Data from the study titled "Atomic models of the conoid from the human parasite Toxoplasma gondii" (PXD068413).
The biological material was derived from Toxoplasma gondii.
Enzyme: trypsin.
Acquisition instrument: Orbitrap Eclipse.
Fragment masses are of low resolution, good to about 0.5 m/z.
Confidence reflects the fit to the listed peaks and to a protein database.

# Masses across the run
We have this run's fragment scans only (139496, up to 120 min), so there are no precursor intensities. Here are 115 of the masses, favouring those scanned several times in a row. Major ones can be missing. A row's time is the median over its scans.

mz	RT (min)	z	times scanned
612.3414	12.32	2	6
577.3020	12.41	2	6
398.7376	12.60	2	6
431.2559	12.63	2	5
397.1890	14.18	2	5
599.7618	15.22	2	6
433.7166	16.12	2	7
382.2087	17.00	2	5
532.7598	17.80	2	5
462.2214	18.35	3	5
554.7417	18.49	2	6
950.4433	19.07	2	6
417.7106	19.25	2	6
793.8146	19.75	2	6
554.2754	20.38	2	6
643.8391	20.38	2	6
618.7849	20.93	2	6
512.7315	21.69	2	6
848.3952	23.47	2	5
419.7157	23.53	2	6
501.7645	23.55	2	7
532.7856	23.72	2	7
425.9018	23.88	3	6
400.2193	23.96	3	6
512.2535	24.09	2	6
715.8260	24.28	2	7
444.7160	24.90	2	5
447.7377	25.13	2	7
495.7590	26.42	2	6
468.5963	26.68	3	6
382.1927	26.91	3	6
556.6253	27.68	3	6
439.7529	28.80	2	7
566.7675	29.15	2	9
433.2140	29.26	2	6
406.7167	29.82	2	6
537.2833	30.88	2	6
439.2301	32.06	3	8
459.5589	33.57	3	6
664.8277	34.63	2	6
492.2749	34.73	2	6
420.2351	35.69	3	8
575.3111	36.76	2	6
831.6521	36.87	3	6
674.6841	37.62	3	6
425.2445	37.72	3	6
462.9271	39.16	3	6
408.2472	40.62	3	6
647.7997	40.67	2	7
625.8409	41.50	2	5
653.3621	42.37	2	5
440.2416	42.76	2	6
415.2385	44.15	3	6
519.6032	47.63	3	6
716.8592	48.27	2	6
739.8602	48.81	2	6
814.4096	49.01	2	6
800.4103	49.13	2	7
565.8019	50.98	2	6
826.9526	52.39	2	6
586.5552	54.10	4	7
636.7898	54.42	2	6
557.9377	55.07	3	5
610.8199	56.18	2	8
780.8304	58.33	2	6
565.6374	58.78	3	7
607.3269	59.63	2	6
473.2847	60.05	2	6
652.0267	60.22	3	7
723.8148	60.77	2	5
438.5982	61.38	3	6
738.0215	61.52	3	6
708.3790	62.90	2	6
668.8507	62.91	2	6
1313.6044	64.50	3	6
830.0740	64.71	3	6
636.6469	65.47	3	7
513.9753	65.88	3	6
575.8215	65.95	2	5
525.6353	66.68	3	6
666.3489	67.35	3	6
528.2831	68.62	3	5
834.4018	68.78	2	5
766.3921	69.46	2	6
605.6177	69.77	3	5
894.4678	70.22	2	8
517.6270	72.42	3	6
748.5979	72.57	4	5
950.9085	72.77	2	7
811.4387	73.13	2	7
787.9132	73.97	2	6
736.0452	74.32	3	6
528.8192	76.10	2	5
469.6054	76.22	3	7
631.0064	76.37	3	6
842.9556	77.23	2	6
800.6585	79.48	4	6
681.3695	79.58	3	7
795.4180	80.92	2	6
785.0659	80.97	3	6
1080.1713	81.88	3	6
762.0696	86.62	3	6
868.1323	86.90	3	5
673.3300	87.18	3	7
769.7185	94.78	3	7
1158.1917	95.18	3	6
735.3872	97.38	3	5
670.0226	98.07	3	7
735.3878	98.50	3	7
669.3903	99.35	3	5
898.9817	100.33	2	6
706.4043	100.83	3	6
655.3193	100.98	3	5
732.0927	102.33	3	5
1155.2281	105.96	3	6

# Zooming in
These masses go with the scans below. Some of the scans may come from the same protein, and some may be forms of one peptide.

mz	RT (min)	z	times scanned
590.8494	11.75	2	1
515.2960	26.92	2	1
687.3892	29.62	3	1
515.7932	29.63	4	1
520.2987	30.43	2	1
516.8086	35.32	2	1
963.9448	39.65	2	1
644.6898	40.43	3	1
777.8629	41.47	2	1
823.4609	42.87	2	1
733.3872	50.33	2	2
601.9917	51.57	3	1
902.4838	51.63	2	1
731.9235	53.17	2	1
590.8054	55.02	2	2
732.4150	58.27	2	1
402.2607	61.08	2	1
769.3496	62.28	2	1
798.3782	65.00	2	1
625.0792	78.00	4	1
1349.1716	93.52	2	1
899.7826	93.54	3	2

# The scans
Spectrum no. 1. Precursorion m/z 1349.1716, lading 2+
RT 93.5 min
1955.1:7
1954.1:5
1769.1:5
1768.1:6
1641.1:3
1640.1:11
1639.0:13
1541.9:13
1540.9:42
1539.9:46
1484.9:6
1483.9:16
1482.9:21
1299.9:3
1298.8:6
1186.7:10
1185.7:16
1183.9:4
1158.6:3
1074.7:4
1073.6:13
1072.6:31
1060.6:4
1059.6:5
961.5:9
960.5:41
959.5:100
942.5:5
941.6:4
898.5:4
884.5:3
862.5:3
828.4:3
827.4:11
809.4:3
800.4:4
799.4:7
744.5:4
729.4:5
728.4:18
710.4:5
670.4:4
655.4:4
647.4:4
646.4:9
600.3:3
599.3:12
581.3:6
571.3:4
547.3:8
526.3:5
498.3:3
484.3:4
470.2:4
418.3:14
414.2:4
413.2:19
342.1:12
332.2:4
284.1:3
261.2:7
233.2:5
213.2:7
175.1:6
Peak labels: 175.1 y1+ +R; 418.3 y4+ +GGE; 547.3 y5+ +E; 646.4 y6+ +V; 862.5 y8+ +SE; 959.5 y9+ +P; 1072.6 y10+ +L; 1185.7 y11+ +L; 1298.8 y12+ +L; 1482.9 y14+ +PS; 1539.9 y15+ +G; 1639.0 y16+ +V; 1768.1 y17+ +E; 884.5 y17++; 1954.1 y19+ +GE; 1183.9 y23++; 261.2 b2+ +LF; 332.2 b3+ +A; 744.5 b7+; 1059.6 b10+ +GEE; 1158.6 b11+ +V; 941.6 y9-H2O+; 942.5 y9-NH3+; 526.3 b5-H2O+; 655.4 b6-H2O+; 233.2 a2+; 647.4 y6+ iso1; 960.5 y9+ iso1; 1060.6 b10+ iso1; 1073.6 y10+ iso1; 1186.7 y11+ iso1; 1299.9 y12+ iso1; 1483.9 y14+ iso1; 1540.9 y15+ iso1; 1640.1 y16+ iso1; 1769.1 y17+ iso1; 1955.1 y19+ iso1
Rank 1: LFAPDEAGEEVGPSLLLPSEVEGGER, 0.99

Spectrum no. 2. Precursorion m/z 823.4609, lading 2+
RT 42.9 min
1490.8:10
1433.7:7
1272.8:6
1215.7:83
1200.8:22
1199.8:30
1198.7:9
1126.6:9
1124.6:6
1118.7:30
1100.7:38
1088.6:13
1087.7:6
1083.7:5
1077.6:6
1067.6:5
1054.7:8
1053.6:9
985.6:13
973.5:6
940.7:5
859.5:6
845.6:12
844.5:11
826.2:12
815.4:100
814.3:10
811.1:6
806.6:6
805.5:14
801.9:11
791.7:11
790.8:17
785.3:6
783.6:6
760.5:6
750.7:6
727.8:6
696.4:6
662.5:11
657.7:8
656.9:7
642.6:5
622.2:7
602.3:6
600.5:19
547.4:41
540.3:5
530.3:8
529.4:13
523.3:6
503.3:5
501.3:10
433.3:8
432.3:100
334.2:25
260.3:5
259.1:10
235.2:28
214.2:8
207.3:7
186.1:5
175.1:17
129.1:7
Peak labels: 503.3 y4+; 760.5 y6+ +KE; 859.5 y7+ +V; 1199.8 y10+ +PDK; 600.5 y10++; 656.9 y11++ +L; 235.2 b2+ +SF; 334.2 b3+ +V; 129.1 y1-H2O+; 1126.6 b10-NH3+; 207.3 a2+; 814.3 parent-H2O++; 815.4 parent-NH3++; 1200.8 y10+ iso1
Rank 1: SFVLPDKVKEDQIK, 0.99

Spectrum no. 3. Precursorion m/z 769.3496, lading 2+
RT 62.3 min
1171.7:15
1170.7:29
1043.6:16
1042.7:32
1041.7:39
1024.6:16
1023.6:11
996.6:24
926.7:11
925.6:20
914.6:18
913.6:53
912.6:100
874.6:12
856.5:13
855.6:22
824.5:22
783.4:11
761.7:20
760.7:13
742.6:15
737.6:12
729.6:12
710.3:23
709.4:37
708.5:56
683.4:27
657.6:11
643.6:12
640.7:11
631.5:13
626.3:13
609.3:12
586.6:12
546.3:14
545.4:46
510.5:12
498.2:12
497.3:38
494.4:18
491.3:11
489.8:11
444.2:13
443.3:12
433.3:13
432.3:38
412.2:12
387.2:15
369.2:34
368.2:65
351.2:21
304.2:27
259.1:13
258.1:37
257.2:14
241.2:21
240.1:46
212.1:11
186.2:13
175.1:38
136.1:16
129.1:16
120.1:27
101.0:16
Peak labels: 175.1 y1+ +R; 304.2 y2+ +E; 432.3 y3+ +Q; 545.4 y4+ +L; 708.5 y5+ +Y; 855.6 y6+ +F; 912.6 y7+ +G; 1041.7 y8+ +E; 1170.7 y9+ +E; 240.1 b2+ +[Gln->pyro-Glu]-QQ; 368.2 b3+ +Q; 497.3 b4+ +E; 626.3 b5+ +E; 683.4 b6+ +G; 1023.6 y8-H2O+; 351.2 b3-NH3+; 609.3 b5-NH3+; 760.7 parent-H2O++; 120.1 F immonium; 136.1 Y immonium; 433.3 y3+ iso1; 498.2 b4+ iso1; 546.3 y4+ iso1; 856.5 y6+ iso1; 913.6 y7+ iso1; 1042.7 y8+ iso1; 1171.7 y9+ iso1
Rank 1: [Gln->pyro-Glu]-QQQEEGFYLQER, 0.99

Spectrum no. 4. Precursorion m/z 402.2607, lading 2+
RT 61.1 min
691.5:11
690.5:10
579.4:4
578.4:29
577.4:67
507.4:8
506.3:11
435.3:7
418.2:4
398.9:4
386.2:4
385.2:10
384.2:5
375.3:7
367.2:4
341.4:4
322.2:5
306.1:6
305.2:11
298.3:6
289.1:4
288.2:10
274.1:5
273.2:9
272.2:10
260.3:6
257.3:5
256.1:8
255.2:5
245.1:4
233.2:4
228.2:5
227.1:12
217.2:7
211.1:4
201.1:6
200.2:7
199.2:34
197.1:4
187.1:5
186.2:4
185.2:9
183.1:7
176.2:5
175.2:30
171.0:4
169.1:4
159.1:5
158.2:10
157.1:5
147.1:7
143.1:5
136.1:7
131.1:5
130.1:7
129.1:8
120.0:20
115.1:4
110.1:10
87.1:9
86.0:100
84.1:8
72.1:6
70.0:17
Peak labels: 175.2 y1+ +R; 322.2 y2+ +F; 435.3 y3+ +I; 506.3 y4+ +A; 577.4 y5+ +A; 690.5 y6+ +L; 227.1 b2+ +LL; 298.3 b3+ +A; 158.2 y1-NH3+; 305.2 y2-NH3+; 199.2 a2+; 120.0 F immonium; 578.4 y5+ iso1
Rank 1: LLAAIFR, 0.95

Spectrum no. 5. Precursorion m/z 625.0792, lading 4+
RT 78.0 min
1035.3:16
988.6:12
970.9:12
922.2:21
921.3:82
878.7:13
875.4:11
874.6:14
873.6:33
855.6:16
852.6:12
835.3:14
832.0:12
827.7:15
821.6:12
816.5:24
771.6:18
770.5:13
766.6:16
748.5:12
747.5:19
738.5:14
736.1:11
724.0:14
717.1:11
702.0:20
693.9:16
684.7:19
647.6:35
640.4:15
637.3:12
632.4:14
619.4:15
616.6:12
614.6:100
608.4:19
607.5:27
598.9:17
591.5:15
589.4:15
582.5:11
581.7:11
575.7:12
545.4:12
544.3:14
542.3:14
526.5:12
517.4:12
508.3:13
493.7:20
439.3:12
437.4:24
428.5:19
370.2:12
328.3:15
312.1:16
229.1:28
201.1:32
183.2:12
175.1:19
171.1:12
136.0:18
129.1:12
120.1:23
Peak labels: 175.1 y1+ +R; 517.4 y4+ +DVK; 816.5 y7+ +GLE; 873.6 y8+ +G; 437.4 y8++; 702.0 y12++; 921.3 y16++; 614.6 y16+++; 970.9 y17++ +V; 647.6 y17+++; 1035.3 y18++ +E; 855.6 y8-H2O+; 312.1 b3-H2O+; 874.6 y8+ iso1
Rank 1: ETVVEVPNVKWDDIGGLEDVKR, 0.98

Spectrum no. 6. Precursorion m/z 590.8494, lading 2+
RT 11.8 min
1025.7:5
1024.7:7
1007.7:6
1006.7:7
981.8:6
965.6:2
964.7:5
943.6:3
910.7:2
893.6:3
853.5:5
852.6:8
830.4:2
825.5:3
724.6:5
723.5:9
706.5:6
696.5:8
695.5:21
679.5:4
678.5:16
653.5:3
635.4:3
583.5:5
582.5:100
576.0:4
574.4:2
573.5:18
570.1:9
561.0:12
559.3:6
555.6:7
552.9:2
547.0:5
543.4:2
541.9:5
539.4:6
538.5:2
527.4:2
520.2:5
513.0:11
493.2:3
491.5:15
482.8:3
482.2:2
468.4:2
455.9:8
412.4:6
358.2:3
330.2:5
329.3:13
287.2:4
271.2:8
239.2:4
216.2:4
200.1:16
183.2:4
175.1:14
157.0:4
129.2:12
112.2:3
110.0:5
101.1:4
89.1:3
Peak labels: 175.1 y1+ +R; 329.3 y3+ +PG; 695.5 y6+ +PLR; 412.4 y7++ +K; 910.7 y8+ +S; 455.9 y8++; 981.8 y9+ +A; 491.5 y9++; 200.1 b2+ +AQ; 271.2 b3+ +A; 358.2 b4+ +S; 696.5 b7+ +KPL; 852.6 b8+ +R; 1006.7 b10+ +PG; 893.6 y8-NH3+; 964.7 y9-NH3+; 183.2 b2-NH3+; 678.5 b7-H2O+ or y6-NH3+; 853.5 b8+ iso1; 965.6 y9-NH3+ iso1; 1007.7 b10+ iso1
Rank 1: AQASKPLRPGR, 0.99

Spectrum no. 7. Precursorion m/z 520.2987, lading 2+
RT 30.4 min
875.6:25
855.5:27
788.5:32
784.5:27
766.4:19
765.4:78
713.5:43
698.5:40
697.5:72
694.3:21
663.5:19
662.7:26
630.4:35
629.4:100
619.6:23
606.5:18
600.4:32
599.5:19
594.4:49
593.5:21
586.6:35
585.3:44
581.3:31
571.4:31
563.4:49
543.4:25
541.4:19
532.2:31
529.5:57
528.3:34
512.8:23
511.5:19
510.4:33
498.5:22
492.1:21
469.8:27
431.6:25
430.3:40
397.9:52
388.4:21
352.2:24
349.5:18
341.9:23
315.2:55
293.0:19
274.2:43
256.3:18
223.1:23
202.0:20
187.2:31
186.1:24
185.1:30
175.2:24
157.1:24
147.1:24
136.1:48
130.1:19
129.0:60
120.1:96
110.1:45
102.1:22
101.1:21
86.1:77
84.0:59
Peak labels: 175.2 y1+ +R; 274.2 y2+ +V; 585.3 y5+ +PVD; 713.5 y7+ +GA; 784.5 y8+ +A; 855.5 y9+ +A; 185.1 b2+ +LA; 256.3 b3+ +A; 157.1 a2+ or y1-H2O+
Rank 1: LAAAGAPVDVR, 0.90

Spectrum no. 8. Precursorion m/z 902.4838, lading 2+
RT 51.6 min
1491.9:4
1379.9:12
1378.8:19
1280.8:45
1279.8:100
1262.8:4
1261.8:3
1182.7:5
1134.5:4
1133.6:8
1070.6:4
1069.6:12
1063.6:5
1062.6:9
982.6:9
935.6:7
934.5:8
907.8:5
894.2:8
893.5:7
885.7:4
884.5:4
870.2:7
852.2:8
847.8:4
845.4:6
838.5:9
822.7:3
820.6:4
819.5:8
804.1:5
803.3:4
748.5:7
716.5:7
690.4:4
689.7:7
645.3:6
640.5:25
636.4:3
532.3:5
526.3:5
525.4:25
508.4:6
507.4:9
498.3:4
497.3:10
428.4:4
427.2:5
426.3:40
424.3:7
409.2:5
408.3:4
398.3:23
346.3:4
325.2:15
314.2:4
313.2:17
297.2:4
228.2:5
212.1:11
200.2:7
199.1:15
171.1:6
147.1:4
Peak labels: 147.1 y1+ +K; 346.3 y3+ +QA; 532.3 y5+ +AD; 645.3 y6+ +L; 716.5 y7+ +A; 845.4 y8+ +E; 982.6 y9+ +H; 1069.6 y10+ +S; 1182.7 y11+ +L; 1279.8 y12+ +P; 640.5 y12++; 1378.8 y13+ +V; 1491.9 y14+ +I; 852.2 y16++ +PN; 199.1 b2+ +TP; 313.2 b3+ +N; 426.3 b4+ +I; 525.4 b5+ +V; 822.7 b8+ +PLS; 1261.8 y12-H2O+; 1262.8 y12-NH3+; 408.3 b4-H2O+; 409.2 b4-NH3+; 507.4 b5-H2O+; 398.3 a4+; 497.3 a5+; 427.2 b4+ iso1; 526.3 b5+ iso1; 1280.8 y12+ iso1; 1379.9 y13+ iso1
Rank 1: TPNIVPLSHEALADQAK, 0.99

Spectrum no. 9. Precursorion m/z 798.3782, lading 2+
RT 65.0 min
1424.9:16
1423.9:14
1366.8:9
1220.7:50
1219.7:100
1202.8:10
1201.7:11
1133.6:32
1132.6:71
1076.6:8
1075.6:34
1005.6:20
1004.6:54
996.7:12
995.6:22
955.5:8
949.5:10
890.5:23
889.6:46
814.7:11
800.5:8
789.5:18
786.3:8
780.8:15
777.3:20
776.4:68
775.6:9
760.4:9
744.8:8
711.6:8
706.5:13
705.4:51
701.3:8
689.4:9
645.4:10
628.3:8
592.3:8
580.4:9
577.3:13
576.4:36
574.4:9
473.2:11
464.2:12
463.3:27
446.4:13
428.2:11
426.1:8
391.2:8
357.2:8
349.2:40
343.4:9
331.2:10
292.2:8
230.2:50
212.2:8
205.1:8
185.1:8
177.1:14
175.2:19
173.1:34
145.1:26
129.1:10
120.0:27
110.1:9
Peak labels: 175.2 y1+ +R; 463.3 y3+ +C[Carbamidomethyl]Q; 576.4 y4+ +L; 705.4 y5+ +E; 776.4 y6+ +A; 889.6 y7+ +L; 1004.6 y8+ +D; 1075.6 y9+ +A; 1132.6 y10+ +G; 1219.7 y11+ +S; 1366.8 y12+ +F; 173.1 b2+ +TA; 230.2 b3+ +G; 464.2 b5+ +FS; 592.3 b7+ +GA; 1201.7 y11-H2O+; 212.2 b3-H2O+; 574.4 b7-H2O+; 689.4 b8-H2O+; 145.1 a2+; 349.2 a4+; 789.5 parent-H2O++; 577.3 y4+ iso1; 706.5 y5+ iso1; 777.3 y6+ iso1; 890.5 y7+ iso1; 1005.6 y8+ iso1; 1076.6 y9+ iso1; 1202.8 y11-H2O+ iso1; 1220.7 y11+ iso1
Rank 1: TAGFSGADLAELC[Carbamidomethyl]QR, 0.99

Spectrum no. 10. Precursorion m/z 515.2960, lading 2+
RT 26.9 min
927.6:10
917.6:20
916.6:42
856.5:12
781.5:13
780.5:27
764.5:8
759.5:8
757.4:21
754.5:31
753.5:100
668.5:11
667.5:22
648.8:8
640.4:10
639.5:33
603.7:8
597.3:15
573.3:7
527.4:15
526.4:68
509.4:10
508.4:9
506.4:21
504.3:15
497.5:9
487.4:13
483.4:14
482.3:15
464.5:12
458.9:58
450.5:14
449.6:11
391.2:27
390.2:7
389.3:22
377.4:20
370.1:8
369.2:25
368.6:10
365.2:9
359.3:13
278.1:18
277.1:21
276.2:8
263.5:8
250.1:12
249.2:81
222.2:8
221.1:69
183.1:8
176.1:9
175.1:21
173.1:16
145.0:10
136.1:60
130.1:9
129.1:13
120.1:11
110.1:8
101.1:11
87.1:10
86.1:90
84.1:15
Peak labels: 175.1 y1+ +R; 389.3 y3+ +TL; 526.4 y4+ +H; 639.5 y5+ +L; 753.5 y6+ +N; 377.4 y6++; 916.6 y7+ +Y; 458.9 y7++; 277.1 b2+ +IY; 391.2 b3+ +N; 504.3 b4+ +L; 249.2 a2+; 506.4 parent-H2O++; 110.1 H immonium; 136.1 Y immonium; 390.2 y3+ iso1; 527.4 y4+ iso1; 640.4 y5+ iso1; 754.5 y6+ iso1; 917.6 y7+ iso1
Rank 1: IYNLHTLR, 0.99

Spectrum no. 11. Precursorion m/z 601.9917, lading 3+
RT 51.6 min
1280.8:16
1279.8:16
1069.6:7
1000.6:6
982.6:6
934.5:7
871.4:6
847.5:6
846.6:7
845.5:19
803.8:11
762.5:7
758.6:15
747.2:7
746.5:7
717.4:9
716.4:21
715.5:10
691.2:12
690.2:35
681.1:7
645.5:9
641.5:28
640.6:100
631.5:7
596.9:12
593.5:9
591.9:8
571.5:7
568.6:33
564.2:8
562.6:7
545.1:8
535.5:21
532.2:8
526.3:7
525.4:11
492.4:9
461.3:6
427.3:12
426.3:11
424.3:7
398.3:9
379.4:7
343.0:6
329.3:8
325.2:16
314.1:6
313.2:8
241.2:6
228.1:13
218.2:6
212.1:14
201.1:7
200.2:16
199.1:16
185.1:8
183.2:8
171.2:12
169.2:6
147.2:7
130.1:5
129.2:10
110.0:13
Same neutral mass as scan 8, in a different charge state and at about the same time. Shared peaks include scan 8's y5+, y6+, y7+, y8+, y9+, y10+, y12+ and y12++.
Peak labels: 147.2 y1+ +K; 218.2 y2+ +A; 461.3 y4+ +DQ; 532.2 y5+ +A; 645.5 y6+ +L; 716.4 y7+ +A; 845.5 y8+ +E; 982.6 y9+ +H; 1069.6 y10+ +S; 535.5 y10++; 591.9 y11++ +L; 1279.8 y12+ +P; 640.6 y12++; 427.3 y12+++; 690.2 y13++ +V; 746.5 y14++ +I; 803.8 y15++ +N; 568.6 y16+++ +P; 199.1 b2+ +TP; 313.2 b3+ +N; 426.3 b4+ +I; 525.4 b5+ +V; 545.1 b10++; 129.2 y1-H2O+; 329.3 y3-NH3+; 631.5 y12-H2O++; 681.1 y13-H2O++; 571.5 b11-H2O++; 171.2 a2+; 398.3 a4+; 110.0 H immonium; 717.4 y7+ iso1; 846.6 y8+ iso1; 1280.8 y12+ iso1
Rank 1: TPNIVPLSHEALADQAK, 0.99

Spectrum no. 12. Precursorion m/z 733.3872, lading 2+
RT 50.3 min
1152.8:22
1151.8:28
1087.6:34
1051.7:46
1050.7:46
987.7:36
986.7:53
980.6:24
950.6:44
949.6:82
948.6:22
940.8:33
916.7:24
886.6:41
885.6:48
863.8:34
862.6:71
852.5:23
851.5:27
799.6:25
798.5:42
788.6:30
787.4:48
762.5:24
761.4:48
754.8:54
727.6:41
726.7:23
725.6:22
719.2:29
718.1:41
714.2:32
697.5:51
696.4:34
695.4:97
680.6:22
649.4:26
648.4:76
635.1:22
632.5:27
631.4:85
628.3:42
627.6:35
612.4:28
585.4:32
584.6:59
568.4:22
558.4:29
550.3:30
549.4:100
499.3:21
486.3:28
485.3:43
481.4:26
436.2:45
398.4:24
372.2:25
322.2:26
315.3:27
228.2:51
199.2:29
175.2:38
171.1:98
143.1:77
Peak labels: 175.2 y1+ +R; 322.2 y2+ +M[Oxidation]; 436.2 y3+ +N; 549.4 y4+ +L; 648.4 y5+ +V; 761.4 y6+ +L; 862.6 y7+ +T; 949.6 y8+ +S; 1050.7 y9+ +T; 1151.8 y10+ +T; 171.1 b2+ +GL; 228.2 b3+ +G; 315.3 b4+ +S; 398.4 b5-H2O+; 499.3 b6-H2O+; 143.1 a2+; 550.3 y4+ iso1; 649.4 y5+ iso1; 762.5 y6+ iso1; 863.8 y7+ iso1; 950.6 y8+ iso1; 1152.8 y10+ iso1
Rank 1: GLGSTTSTLVLNM[Oxidation]R, 0.99

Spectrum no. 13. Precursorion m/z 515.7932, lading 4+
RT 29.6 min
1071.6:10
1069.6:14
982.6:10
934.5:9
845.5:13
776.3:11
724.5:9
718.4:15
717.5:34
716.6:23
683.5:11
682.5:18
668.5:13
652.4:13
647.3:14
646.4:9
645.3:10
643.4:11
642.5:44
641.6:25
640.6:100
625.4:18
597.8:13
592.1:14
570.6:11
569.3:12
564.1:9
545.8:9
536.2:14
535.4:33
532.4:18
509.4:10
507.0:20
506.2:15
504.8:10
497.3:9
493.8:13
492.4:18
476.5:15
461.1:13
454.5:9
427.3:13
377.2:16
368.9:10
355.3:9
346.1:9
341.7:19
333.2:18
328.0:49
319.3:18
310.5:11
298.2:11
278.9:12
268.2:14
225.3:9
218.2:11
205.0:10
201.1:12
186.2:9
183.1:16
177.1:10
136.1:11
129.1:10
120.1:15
Against scan 11, the neutral mass is about 256.19 Da heavier. Shared peaks include that scan's y6+, y7+, y8+, y9+, y10+, y10++, y11++ and y12++. Moved by the same mass: that scan's b3+ to 569.3 (b5+ here), b4+ to 682.5 (b6+ here).
Peak labels: 218.2 y2+ +AK; 346.1 y3+ +Q; 532.4 y5+ +AD; 645.3 y6+ +L; 716.6 y7+ +A; 845.5 y8+ +E; 982.6 y9+ +H; 1069.6 y10+ +S; 535.4 y10++; 592.1 y11++ +L; 640.6 y12++ +P; 569.3 b5+; 682.5 b6+ +I
Rank 1: KKTPNIVPLSHEALADQAK, 0.99

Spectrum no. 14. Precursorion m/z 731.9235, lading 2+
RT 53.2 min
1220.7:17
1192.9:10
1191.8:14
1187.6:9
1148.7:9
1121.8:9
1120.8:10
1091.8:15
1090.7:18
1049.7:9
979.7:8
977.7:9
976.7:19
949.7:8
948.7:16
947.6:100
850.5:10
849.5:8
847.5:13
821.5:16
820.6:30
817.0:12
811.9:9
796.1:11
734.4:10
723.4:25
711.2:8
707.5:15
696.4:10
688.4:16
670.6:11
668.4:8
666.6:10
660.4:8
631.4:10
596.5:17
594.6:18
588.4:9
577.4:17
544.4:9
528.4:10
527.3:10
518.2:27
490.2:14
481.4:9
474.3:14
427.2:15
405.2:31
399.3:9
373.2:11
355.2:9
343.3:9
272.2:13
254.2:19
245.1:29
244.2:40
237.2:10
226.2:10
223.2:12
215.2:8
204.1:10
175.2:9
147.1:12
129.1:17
Peak labels: 147.1 y1+ +K; 343.3 y3+ +VP; 707.5 y6+ +QVH; 820.6 y7+ +L; 976.7 y9+ +GV; 1090.7 y10+ +N; 1191.8 y11+ +T; 596.5 y11++; 272.2 b3+ +ASL; 373.2 b4+ +T; 544.4 b6+ +NG; 1120.8 b11+; 129.1 y1-H2O+; 226.2 y2-H2O+; 254.2 b3-H2O+; 355.2 b4-H2O+; 527.3 b6-NH3+; 244.2 y2+ or a3+; 821.5 y7+ iso1; 977.7 y9+ iso1; 1091.8 y10+ iso1; 1192.9 y11+ iso1
Rank 1: ASLTNGVLQVHVPK, 0.99

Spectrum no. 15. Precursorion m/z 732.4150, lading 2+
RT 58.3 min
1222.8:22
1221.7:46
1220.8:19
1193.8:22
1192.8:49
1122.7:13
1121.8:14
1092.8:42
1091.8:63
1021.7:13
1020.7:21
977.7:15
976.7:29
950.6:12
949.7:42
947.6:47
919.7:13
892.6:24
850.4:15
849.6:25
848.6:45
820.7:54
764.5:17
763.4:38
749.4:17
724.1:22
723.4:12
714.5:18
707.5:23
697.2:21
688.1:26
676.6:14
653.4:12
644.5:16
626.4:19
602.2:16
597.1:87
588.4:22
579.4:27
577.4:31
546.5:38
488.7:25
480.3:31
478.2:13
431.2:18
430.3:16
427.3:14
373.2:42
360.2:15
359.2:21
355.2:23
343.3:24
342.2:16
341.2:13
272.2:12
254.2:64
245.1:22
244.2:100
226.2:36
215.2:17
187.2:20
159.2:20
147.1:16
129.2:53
Against scan 14, the neutral mass is about 0.98 Da heavier. Shared peaks include that scan's b3+, b4+, y1+, y3+, y6+, y7+ and y9+.
Peak labels: 147.1 y1+ +K; 343.3 y3+ +VP; 480.3 y4+ +H; 579.4 y5+ +V; 707.5 y6+ +Q; 820.7 y7+ +L; 919.7 y8+ +V; 976.7 y9+ +G; 1091.8 y10+ +N[Deamidated]; 546.5 y10++; 1192.8 y11+ +T; 597.1 y11++; 653.4 y12++ +L; 697.2 y13++ +S; 159.2 b2+ +AS; 272.2 b3+ +L; 373.2 b4+ +T; 1121.8 b11+; 1220.8 b12+ +V; 129.2 y1-H2O+; 226.2 y2-H2O+; 254.2 b3-H2O+; 355.2 b4-H2O+; 626.4 b7-H2O+; 244.2 y2+ or a3+; 644.5 b7+ or y12-H2O++; 723.4 parent-H2O++; 977.7 y9+ iso1; 1092.8 y10+ iso1; 1193.8 y11+ iso1
Rank 1: ASLTN[Deamidated]GVLQVHVPK, 0.95

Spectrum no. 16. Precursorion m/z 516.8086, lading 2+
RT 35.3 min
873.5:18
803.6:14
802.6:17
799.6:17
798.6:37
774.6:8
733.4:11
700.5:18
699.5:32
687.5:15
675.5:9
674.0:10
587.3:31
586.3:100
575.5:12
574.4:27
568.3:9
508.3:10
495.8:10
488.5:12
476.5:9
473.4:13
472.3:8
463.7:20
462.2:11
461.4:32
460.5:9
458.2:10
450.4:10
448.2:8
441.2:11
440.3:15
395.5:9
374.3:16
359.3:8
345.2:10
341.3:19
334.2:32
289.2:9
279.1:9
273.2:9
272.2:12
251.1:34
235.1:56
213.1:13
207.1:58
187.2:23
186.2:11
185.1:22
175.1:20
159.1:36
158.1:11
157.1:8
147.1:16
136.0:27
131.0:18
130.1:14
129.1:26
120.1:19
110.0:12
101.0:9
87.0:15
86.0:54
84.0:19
Relative to scan 2, this peptide measures about 613.30 Da lighter. Shared peaks include scan 2's b2+ and b3+. Shifted by that mass: that scan's y6+ to 147.1 (y1+ here), y10+ to 586.3 (y5+ here).
Peak labels: 147.1 y1+ +K; 374.3 y3+ +KV; 586.3 y5+ +PD; 699.5 y6+ +L; 798.6 y7+ +V; 473.4 y8++ +F; 235.1 b2+ +SF; 334.2 b3+ +V; 129.1 y1-H2O+; 207.1 a2+; 86.0 L/I immonium; 120.1 F immonium; 587.3 y5+ iso1; 700.5 y6+ iso1; 799.6 y7+ iso1
Rank 1: SFVLPDKVK, 0.95

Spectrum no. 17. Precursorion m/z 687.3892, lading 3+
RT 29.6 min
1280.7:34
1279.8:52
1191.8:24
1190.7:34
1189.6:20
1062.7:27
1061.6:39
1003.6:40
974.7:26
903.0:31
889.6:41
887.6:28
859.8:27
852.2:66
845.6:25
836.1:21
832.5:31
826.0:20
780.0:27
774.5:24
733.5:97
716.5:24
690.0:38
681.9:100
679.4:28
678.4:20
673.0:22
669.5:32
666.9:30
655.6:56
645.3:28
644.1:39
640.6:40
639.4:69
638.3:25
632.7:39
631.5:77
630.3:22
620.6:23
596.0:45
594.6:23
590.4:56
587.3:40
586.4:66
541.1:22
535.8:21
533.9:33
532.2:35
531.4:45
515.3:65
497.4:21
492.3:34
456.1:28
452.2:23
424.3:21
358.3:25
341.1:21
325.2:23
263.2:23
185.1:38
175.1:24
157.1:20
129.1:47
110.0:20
The same neutral mass as scan 13, in a different charge state and at about the same time. The peaks in common include scan 13's y7+, y8+ and y12++.
Peak labels: 716.5 y7+; 845.6 y8+ +E; 1279.8 y12+; 640.6 y12++; 690.0 y13++ +V; 852.2 y16++ +PNI; 358.3 b3+ +KKT; 673.0 b12++; 129.1 y1-H2O+ or b2++; 110.0 H immonium; 1280.7 y12+ iso1
Rank 1: KKTPNIVPLSHEALADQAK, 0.99

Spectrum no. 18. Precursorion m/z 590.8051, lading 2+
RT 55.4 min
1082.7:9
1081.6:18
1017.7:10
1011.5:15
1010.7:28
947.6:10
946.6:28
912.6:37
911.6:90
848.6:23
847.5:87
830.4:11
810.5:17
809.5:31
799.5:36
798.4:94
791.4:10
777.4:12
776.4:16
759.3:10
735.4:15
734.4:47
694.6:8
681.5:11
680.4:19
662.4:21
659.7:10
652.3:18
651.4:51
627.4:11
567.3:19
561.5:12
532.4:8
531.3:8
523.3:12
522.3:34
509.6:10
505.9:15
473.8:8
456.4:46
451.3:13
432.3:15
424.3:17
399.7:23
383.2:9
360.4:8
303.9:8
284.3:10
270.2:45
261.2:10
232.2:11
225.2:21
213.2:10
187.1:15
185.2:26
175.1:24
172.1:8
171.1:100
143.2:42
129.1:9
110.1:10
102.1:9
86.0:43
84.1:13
Peak labels: 175.1 y1+ +R; 451.3 y3+ +FE; 522.3 y4+ +A; 651.4 y5+ +E; 798.4 y6+ +M[Oxidation]; 399.7 y6++; 911.6 y7+ +L; 456.4 y7++; 1010.7 y8+ +V; 505.9 y8++; 1081.6 y9+ +A; 171.1 b2+ +VA; 270.2 b3+ +V; 383.2 b4+ +L; 143.2 a2+; 86.0 L/I immonium; 523.3 y4+ iso1; 652.3 y5+ iso1; 799.5 y6+ iso1; 912.6 y7+ iso1; 1011.5 y8+ iso1; 1082.7 y9+ iso1
Rank 1: VAVLM[Oxidation]EAFER, 0.99

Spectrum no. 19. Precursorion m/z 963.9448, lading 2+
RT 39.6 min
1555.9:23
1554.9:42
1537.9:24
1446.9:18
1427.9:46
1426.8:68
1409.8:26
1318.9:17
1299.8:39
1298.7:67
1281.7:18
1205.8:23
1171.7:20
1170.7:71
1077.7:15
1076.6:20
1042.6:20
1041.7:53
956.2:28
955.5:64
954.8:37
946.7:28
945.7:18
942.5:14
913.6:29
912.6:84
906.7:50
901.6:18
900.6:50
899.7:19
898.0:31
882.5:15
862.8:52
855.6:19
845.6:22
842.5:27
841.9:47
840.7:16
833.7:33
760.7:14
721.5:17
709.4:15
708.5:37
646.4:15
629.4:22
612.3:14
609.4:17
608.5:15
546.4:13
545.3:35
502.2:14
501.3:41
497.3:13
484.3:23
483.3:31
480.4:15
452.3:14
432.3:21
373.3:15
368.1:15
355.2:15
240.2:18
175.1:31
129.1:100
Compared with scan 3, this peptide measures about 389.19 Da heavier. Shared peaks include that scan's y1+, y3+, y4+, y5+, y6+, y7+, y8+ and y9+. Shifted by that mass: scan 3's b2+ to 629.4 (b5+ here).
Peak labels: 175.1 y1+ +R; 432.3 y3+ +QE; 545.3 y4+ +L; 708.5 y5+ +Y; 855.6 y6+ +F; 912.6 y7+ +G; 1041.7 y8+ +E; 1170.7 y9+ +E; 1298.7 y10+ +Q; 1426.8 y11+ +Q; 1554.9 y12+ +Q; 841.9 y13++ +K; 906.7 y14++ +E; 373.3 b3+ +DEK; 501.3 b4+ +Q; 629.4 b5+ +Q; 1281.7 y10-NH3+; 1409.8 y11-NH3+; 1537.9 y12-NH3+; 355.2 b3-H2O+; 483.3 b4-H2O+; 612.3 b5-NH3+; 954.8 parent-H2O++; 502.2 b4+ iso1; 546.4 y4+ iso1; 709.4 y5+ iso1; 913.6 y7+ iso1; 1042.6 y8+ iso1; 1171.7 y9+ iso1; 1299.8 y10+ iso1; 1427.9 y11+ iso1; 1555.9 y12+ iso1
Rank 1: DEKQQQEEGFYLQER, 0.99

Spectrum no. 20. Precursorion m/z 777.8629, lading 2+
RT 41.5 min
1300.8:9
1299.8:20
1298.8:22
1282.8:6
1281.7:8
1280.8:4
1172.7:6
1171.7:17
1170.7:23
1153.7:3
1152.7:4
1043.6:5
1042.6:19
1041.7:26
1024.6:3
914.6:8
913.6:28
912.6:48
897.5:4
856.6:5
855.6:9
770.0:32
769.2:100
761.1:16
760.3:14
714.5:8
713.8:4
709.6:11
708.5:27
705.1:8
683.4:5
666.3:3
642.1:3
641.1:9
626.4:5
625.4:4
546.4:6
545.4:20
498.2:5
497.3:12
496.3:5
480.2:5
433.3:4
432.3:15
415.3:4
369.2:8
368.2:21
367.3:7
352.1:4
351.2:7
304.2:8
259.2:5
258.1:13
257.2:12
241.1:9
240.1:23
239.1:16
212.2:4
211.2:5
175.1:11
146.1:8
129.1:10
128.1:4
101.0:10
Compared with scan 3, the neutral mass is about 17.03 Da heavier. The peaks in common include that scan's y2+, y3+, y4+, y5+, y6+, y7+, y8+ and y9+. Shifted by that mass: that scan's b2+ to 257.2.
Peak labels: 175.1 y1+ +R; 304.2 y2+ +E; 432.3 y3+ +Q; 545.4 y4+ +L; 708.5 y5+ +Y; 855.6 y6+ +F; 912.6 y7+ +G; 1041.7 y8+ +E; 1170.7 y9+ +E; 1298.8 y10+ +Q; 257.2 b2+ +QQ; 415.3 y3-NH3+; 1024.6 y8-NH3+; 1152.7 y9-H2O+; 1280.8 y10-H2O+; 1281.7 y10-NH3+; 641.1 y10-H2O++; 239.1 b2-H2O+; 240.1 b2-NH3+; 367.3 b3-H2O+; 368.2 b3-NH3+; 496.3 b4-H2O+; 497.3 b4-NH3+; 625.4 b5-H2O+; 626.4 b5-NH3+; 683.4 b6-NH3+; 101.0 a1+; 769.2 parent-H2O++; 369.2 b3-NH3+ iso1; 433.3 y3+ iso1; 498.2 b4-NH3+ iso1; 546.4 y4+ iso1; 709.6 y5+ iso1; 856.6 y6+ iso1; 913.6 y7+ iso1; 1042.6 y8+ iso1; 1171.7 y9+ iso1; 1282.8 y10-NH3+ iso1; 1299.8 y10+ iso1
Rank 1: QQQEEGFYLQER, 0.99

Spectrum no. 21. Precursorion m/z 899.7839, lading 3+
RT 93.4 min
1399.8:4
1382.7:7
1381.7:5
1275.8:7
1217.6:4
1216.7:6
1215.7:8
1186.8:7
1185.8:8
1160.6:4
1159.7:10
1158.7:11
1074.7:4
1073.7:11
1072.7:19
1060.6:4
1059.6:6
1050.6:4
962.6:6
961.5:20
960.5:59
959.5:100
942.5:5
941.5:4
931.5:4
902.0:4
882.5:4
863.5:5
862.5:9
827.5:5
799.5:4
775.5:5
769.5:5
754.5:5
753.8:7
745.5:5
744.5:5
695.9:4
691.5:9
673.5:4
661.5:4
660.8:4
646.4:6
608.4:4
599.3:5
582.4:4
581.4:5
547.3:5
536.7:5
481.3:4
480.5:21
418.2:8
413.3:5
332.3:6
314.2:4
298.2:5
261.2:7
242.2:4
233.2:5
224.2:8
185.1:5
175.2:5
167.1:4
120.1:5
Same neutral mass as scan 1, in a different charge state and at about the same time. Shared peaks include that scan's y1+, y4+, y5+, y6+, y8+, y9+, y10+ and y11+.
Peak labels: 175.2 y1+ +R; 418.2 y4+ +GGE; 547.3 y5+ +E; 646.4 y6+ +V; 775.5 y7+ +E; 862.5 y8+ +S; 959.5 y9+ +P; 480.5 y9++; 1072.7 y10+ +L; 1185.8 y11+ +L; 261.2 b2+ +LF; 332.3 b3+ +A; 673.5 b6+ +PDE; 744.5 b7+ +A; 1059.6 b10+ +GEE; 1158.7 b11+ +V; 1215.7 b12+ +G; 1399.8 b14+ +PS; 941.5 y9-H2O+; 1381.7 b14-H2O+; 691.5 b14-H2O++; 233.2 a2+; 120.1 F immonium; 863.5 y8+ iso1; 960.5 y9+ iso1; 1060.6 b10+ iso1; 1073.7 y10+ iso1; 1159.7 b11+ iso1; 1186.8 y11+ iso1; 1216.7 b12+ iso1
Rank 1: LFAPDEAGEEVGPSLLLPSEVEGGER, 0.99

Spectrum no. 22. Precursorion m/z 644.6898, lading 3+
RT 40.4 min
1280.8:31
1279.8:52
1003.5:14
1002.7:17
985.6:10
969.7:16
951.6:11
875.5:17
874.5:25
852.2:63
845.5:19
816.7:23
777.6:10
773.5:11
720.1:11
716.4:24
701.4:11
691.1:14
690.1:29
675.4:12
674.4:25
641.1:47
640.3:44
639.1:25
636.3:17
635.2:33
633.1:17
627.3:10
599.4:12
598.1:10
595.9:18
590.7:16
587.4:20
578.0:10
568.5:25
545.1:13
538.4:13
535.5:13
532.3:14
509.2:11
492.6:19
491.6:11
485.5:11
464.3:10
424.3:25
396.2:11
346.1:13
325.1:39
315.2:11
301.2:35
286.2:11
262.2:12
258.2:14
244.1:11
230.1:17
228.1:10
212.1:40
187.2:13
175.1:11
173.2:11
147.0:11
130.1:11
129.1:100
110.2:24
Relative to scan 11, this peptide measures about 128.09 Da heavier. Recurring here: scan 11's y1+, y5+, y7+, y8+, y12+, y12++, y13++ and y16+++. Moved by the same mass: scan 11's y2+ to 346.1 (y3+ here).
Peak labels: 147.0 y1+ +K; 346.1 y3+ +QA; 532.3 y5+ +AD; 716.4 y7+ +AL; 845.5 y8+ +E; 1279.8 y12+; 640.3 y12++; 690.1 y13++ +V; 852.2 y16++ +PNI; 568.5 y16+++; 230.1 b2+ +KT; 701.4 b13++; 129.1 y1-H2O+; 627.3 y6-H2O+; 212.1 b2-H2O+; 491.6 b14+++ or y9++; 535.5 y10++ or b10-H2O++; 639.1 parent-H2O+++; 110.2 H immonium; 1280.8 y12+ iso1
Rank 1: KTPNIVPLSHEALADQAK, 0.99

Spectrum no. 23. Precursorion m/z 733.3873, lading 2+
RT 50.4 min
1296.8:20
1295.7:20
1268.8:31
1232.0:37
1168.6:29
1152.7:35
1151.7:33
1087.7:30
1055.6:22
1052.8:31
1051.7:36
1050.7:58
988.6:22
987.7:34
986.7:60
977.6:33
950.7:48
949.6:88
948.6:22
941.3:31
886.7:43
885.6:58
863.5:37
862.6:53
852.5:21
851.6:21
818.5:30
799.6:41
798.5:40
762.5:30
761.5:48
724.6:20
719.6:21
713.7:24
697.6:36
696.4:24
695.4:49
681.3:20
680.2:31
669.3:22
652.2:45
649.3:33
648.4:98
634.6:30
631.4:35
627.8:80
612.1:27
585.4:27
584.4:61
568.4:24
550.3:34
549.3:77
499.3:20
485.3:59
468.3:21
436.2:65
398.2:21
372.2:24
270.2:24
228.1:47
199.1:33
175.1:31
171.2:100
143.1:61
The same precursor as scan 12 and at about the same time. Shared peaks include that scan's y3+, y4+, y5+, y6+, y7+, y8+, y9+ and y10+.
Peak labels: 175.1 y1+ +R; 436.2 y3+ +NM[Oxidation]; 549.3 y4+ +L; 648.4 y5+ +V; 761.5 y6+ +L; 862.6 y7+ +T; 949.6 y8+ +S; 1050.7 y9+ +T; 1151.7 y10+ +T; 1295.7 y12+ +GS; 171.2 b2+ +GL; 228.1 b3+ +G; 818.5 b9+; 398.2 b5-H2O+; 499.3 b6-H2O+; 143.1 a2+; 724.6 parent-H2O++; 550.3 y4+ iso1; 649.3 y5+ iso1; 762.5 y6+ iso1; 863.5 y7+ iso1; 950.7 y8+ iso1; 1051.7 y9+ iso1; 1296.8 y12+ iso1
Rank 1: GLGSTTSTLVLNM[Oxidation]R, 0.99

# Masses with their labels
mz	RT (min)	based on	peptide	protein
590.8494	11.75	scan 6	AQASKPLRPGR	Uncharacterized protein (S8G8D8)
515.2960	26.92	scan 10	IYNLHTLR	Uncharacterized protein (S8G8D8)
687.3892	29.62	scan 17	KKTPNIVPLSHEALADQAK	Uncharacterized protein (S8G8D8)
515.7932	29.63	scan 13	KKTPNIVPLSHEALADQAK	Uncharacterized protein (S8G8D8)
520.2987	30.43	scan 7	LAAAGAPVDVR	Nucleolar protein 9 (S8EZ45)
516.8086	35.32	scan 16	SFVLPDKVK	HSP28
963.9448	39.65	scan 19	DEKQQQEEGFYLQER	HSP28
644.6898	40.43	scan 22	KTPNIVPLSHEALADQAK	Uncharacterized protein (S8G8D8)
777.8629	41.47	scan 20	QQQEEGFYLQER	HSP28
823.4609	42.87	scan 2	SFVLPDKVKEDQIK	HSP28
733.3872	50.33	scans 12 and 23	GLGSTTSTLVLNM[Oxidation]R	Uncharacterized protein (S8G8D8)
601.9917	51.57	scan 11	TPNIVPLSHEALADQAK	Uncharacterized protein (S8G8D8)
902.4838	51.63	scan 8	TPNIVPLSHEALADQAK	Uncharacterized protein (S8G8D8)
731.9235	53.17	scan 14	ASLTNGVLQVHVPK	HSP28
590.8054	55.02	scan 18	VAVLM[Oxidation]EAFER	Uncharacterized protein (S8G8D8)
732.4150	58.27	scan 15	ASLTN[Deamidated]GVLQVHVPK	HSP28
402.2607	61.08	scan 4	LLAAIFR	Nucleolar protein 9 (S8EZ45)
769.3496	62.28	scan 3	[Gln->pyro-Glu]-QQQEEGFYLQER	HSP28
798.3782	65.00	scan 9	TAGFSGADLAELC[Carbamidomethyl]QR	CDC48CY
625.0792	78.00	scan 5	ETVVEVPNVKWDDIGGLEDVKR	CDC48CY
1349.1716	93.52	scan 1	LFAPDEAGEEVGPSLLLPSEVEGGER	Uncharacterized protein (S8G8D8)
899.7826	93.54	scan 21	LFAPDEAGEEVGPSLLLPSEVEGGER	Uncharacterized protein (S8G8D8)

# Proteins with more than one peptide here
- Scans 1, 6, 8, 10, 11, 12, 13, 17, 18, 21, 22 and 23: 8 peptides of Uncharacterized protein (TGME49_289990, S8G8D8). These scans cover residues 17-61, 81-99, 264-277 and 330-339 of its 753 residues.
- Scans 2, 3, 14, 15, 16, 19 and 20: 5 peptides of Heat shock protein HSP28 (HSP28, S8F5A4). These scans cover residues 212-226 and 234-261 of its 276 residues.
- Scans 4 and 7: 2 peptides of Nucleolar protein 9 (TGME49_266400, S8EZ45). These scans cover residues 394-400 and 950-960 of its 960 residues.
- Scans 5 and 9: 2 peptides of Cell division protein CDC48CY (CDC48CY, A0A125YX45). These scans cover residues 472-493 and 685-699 of its 811 residues.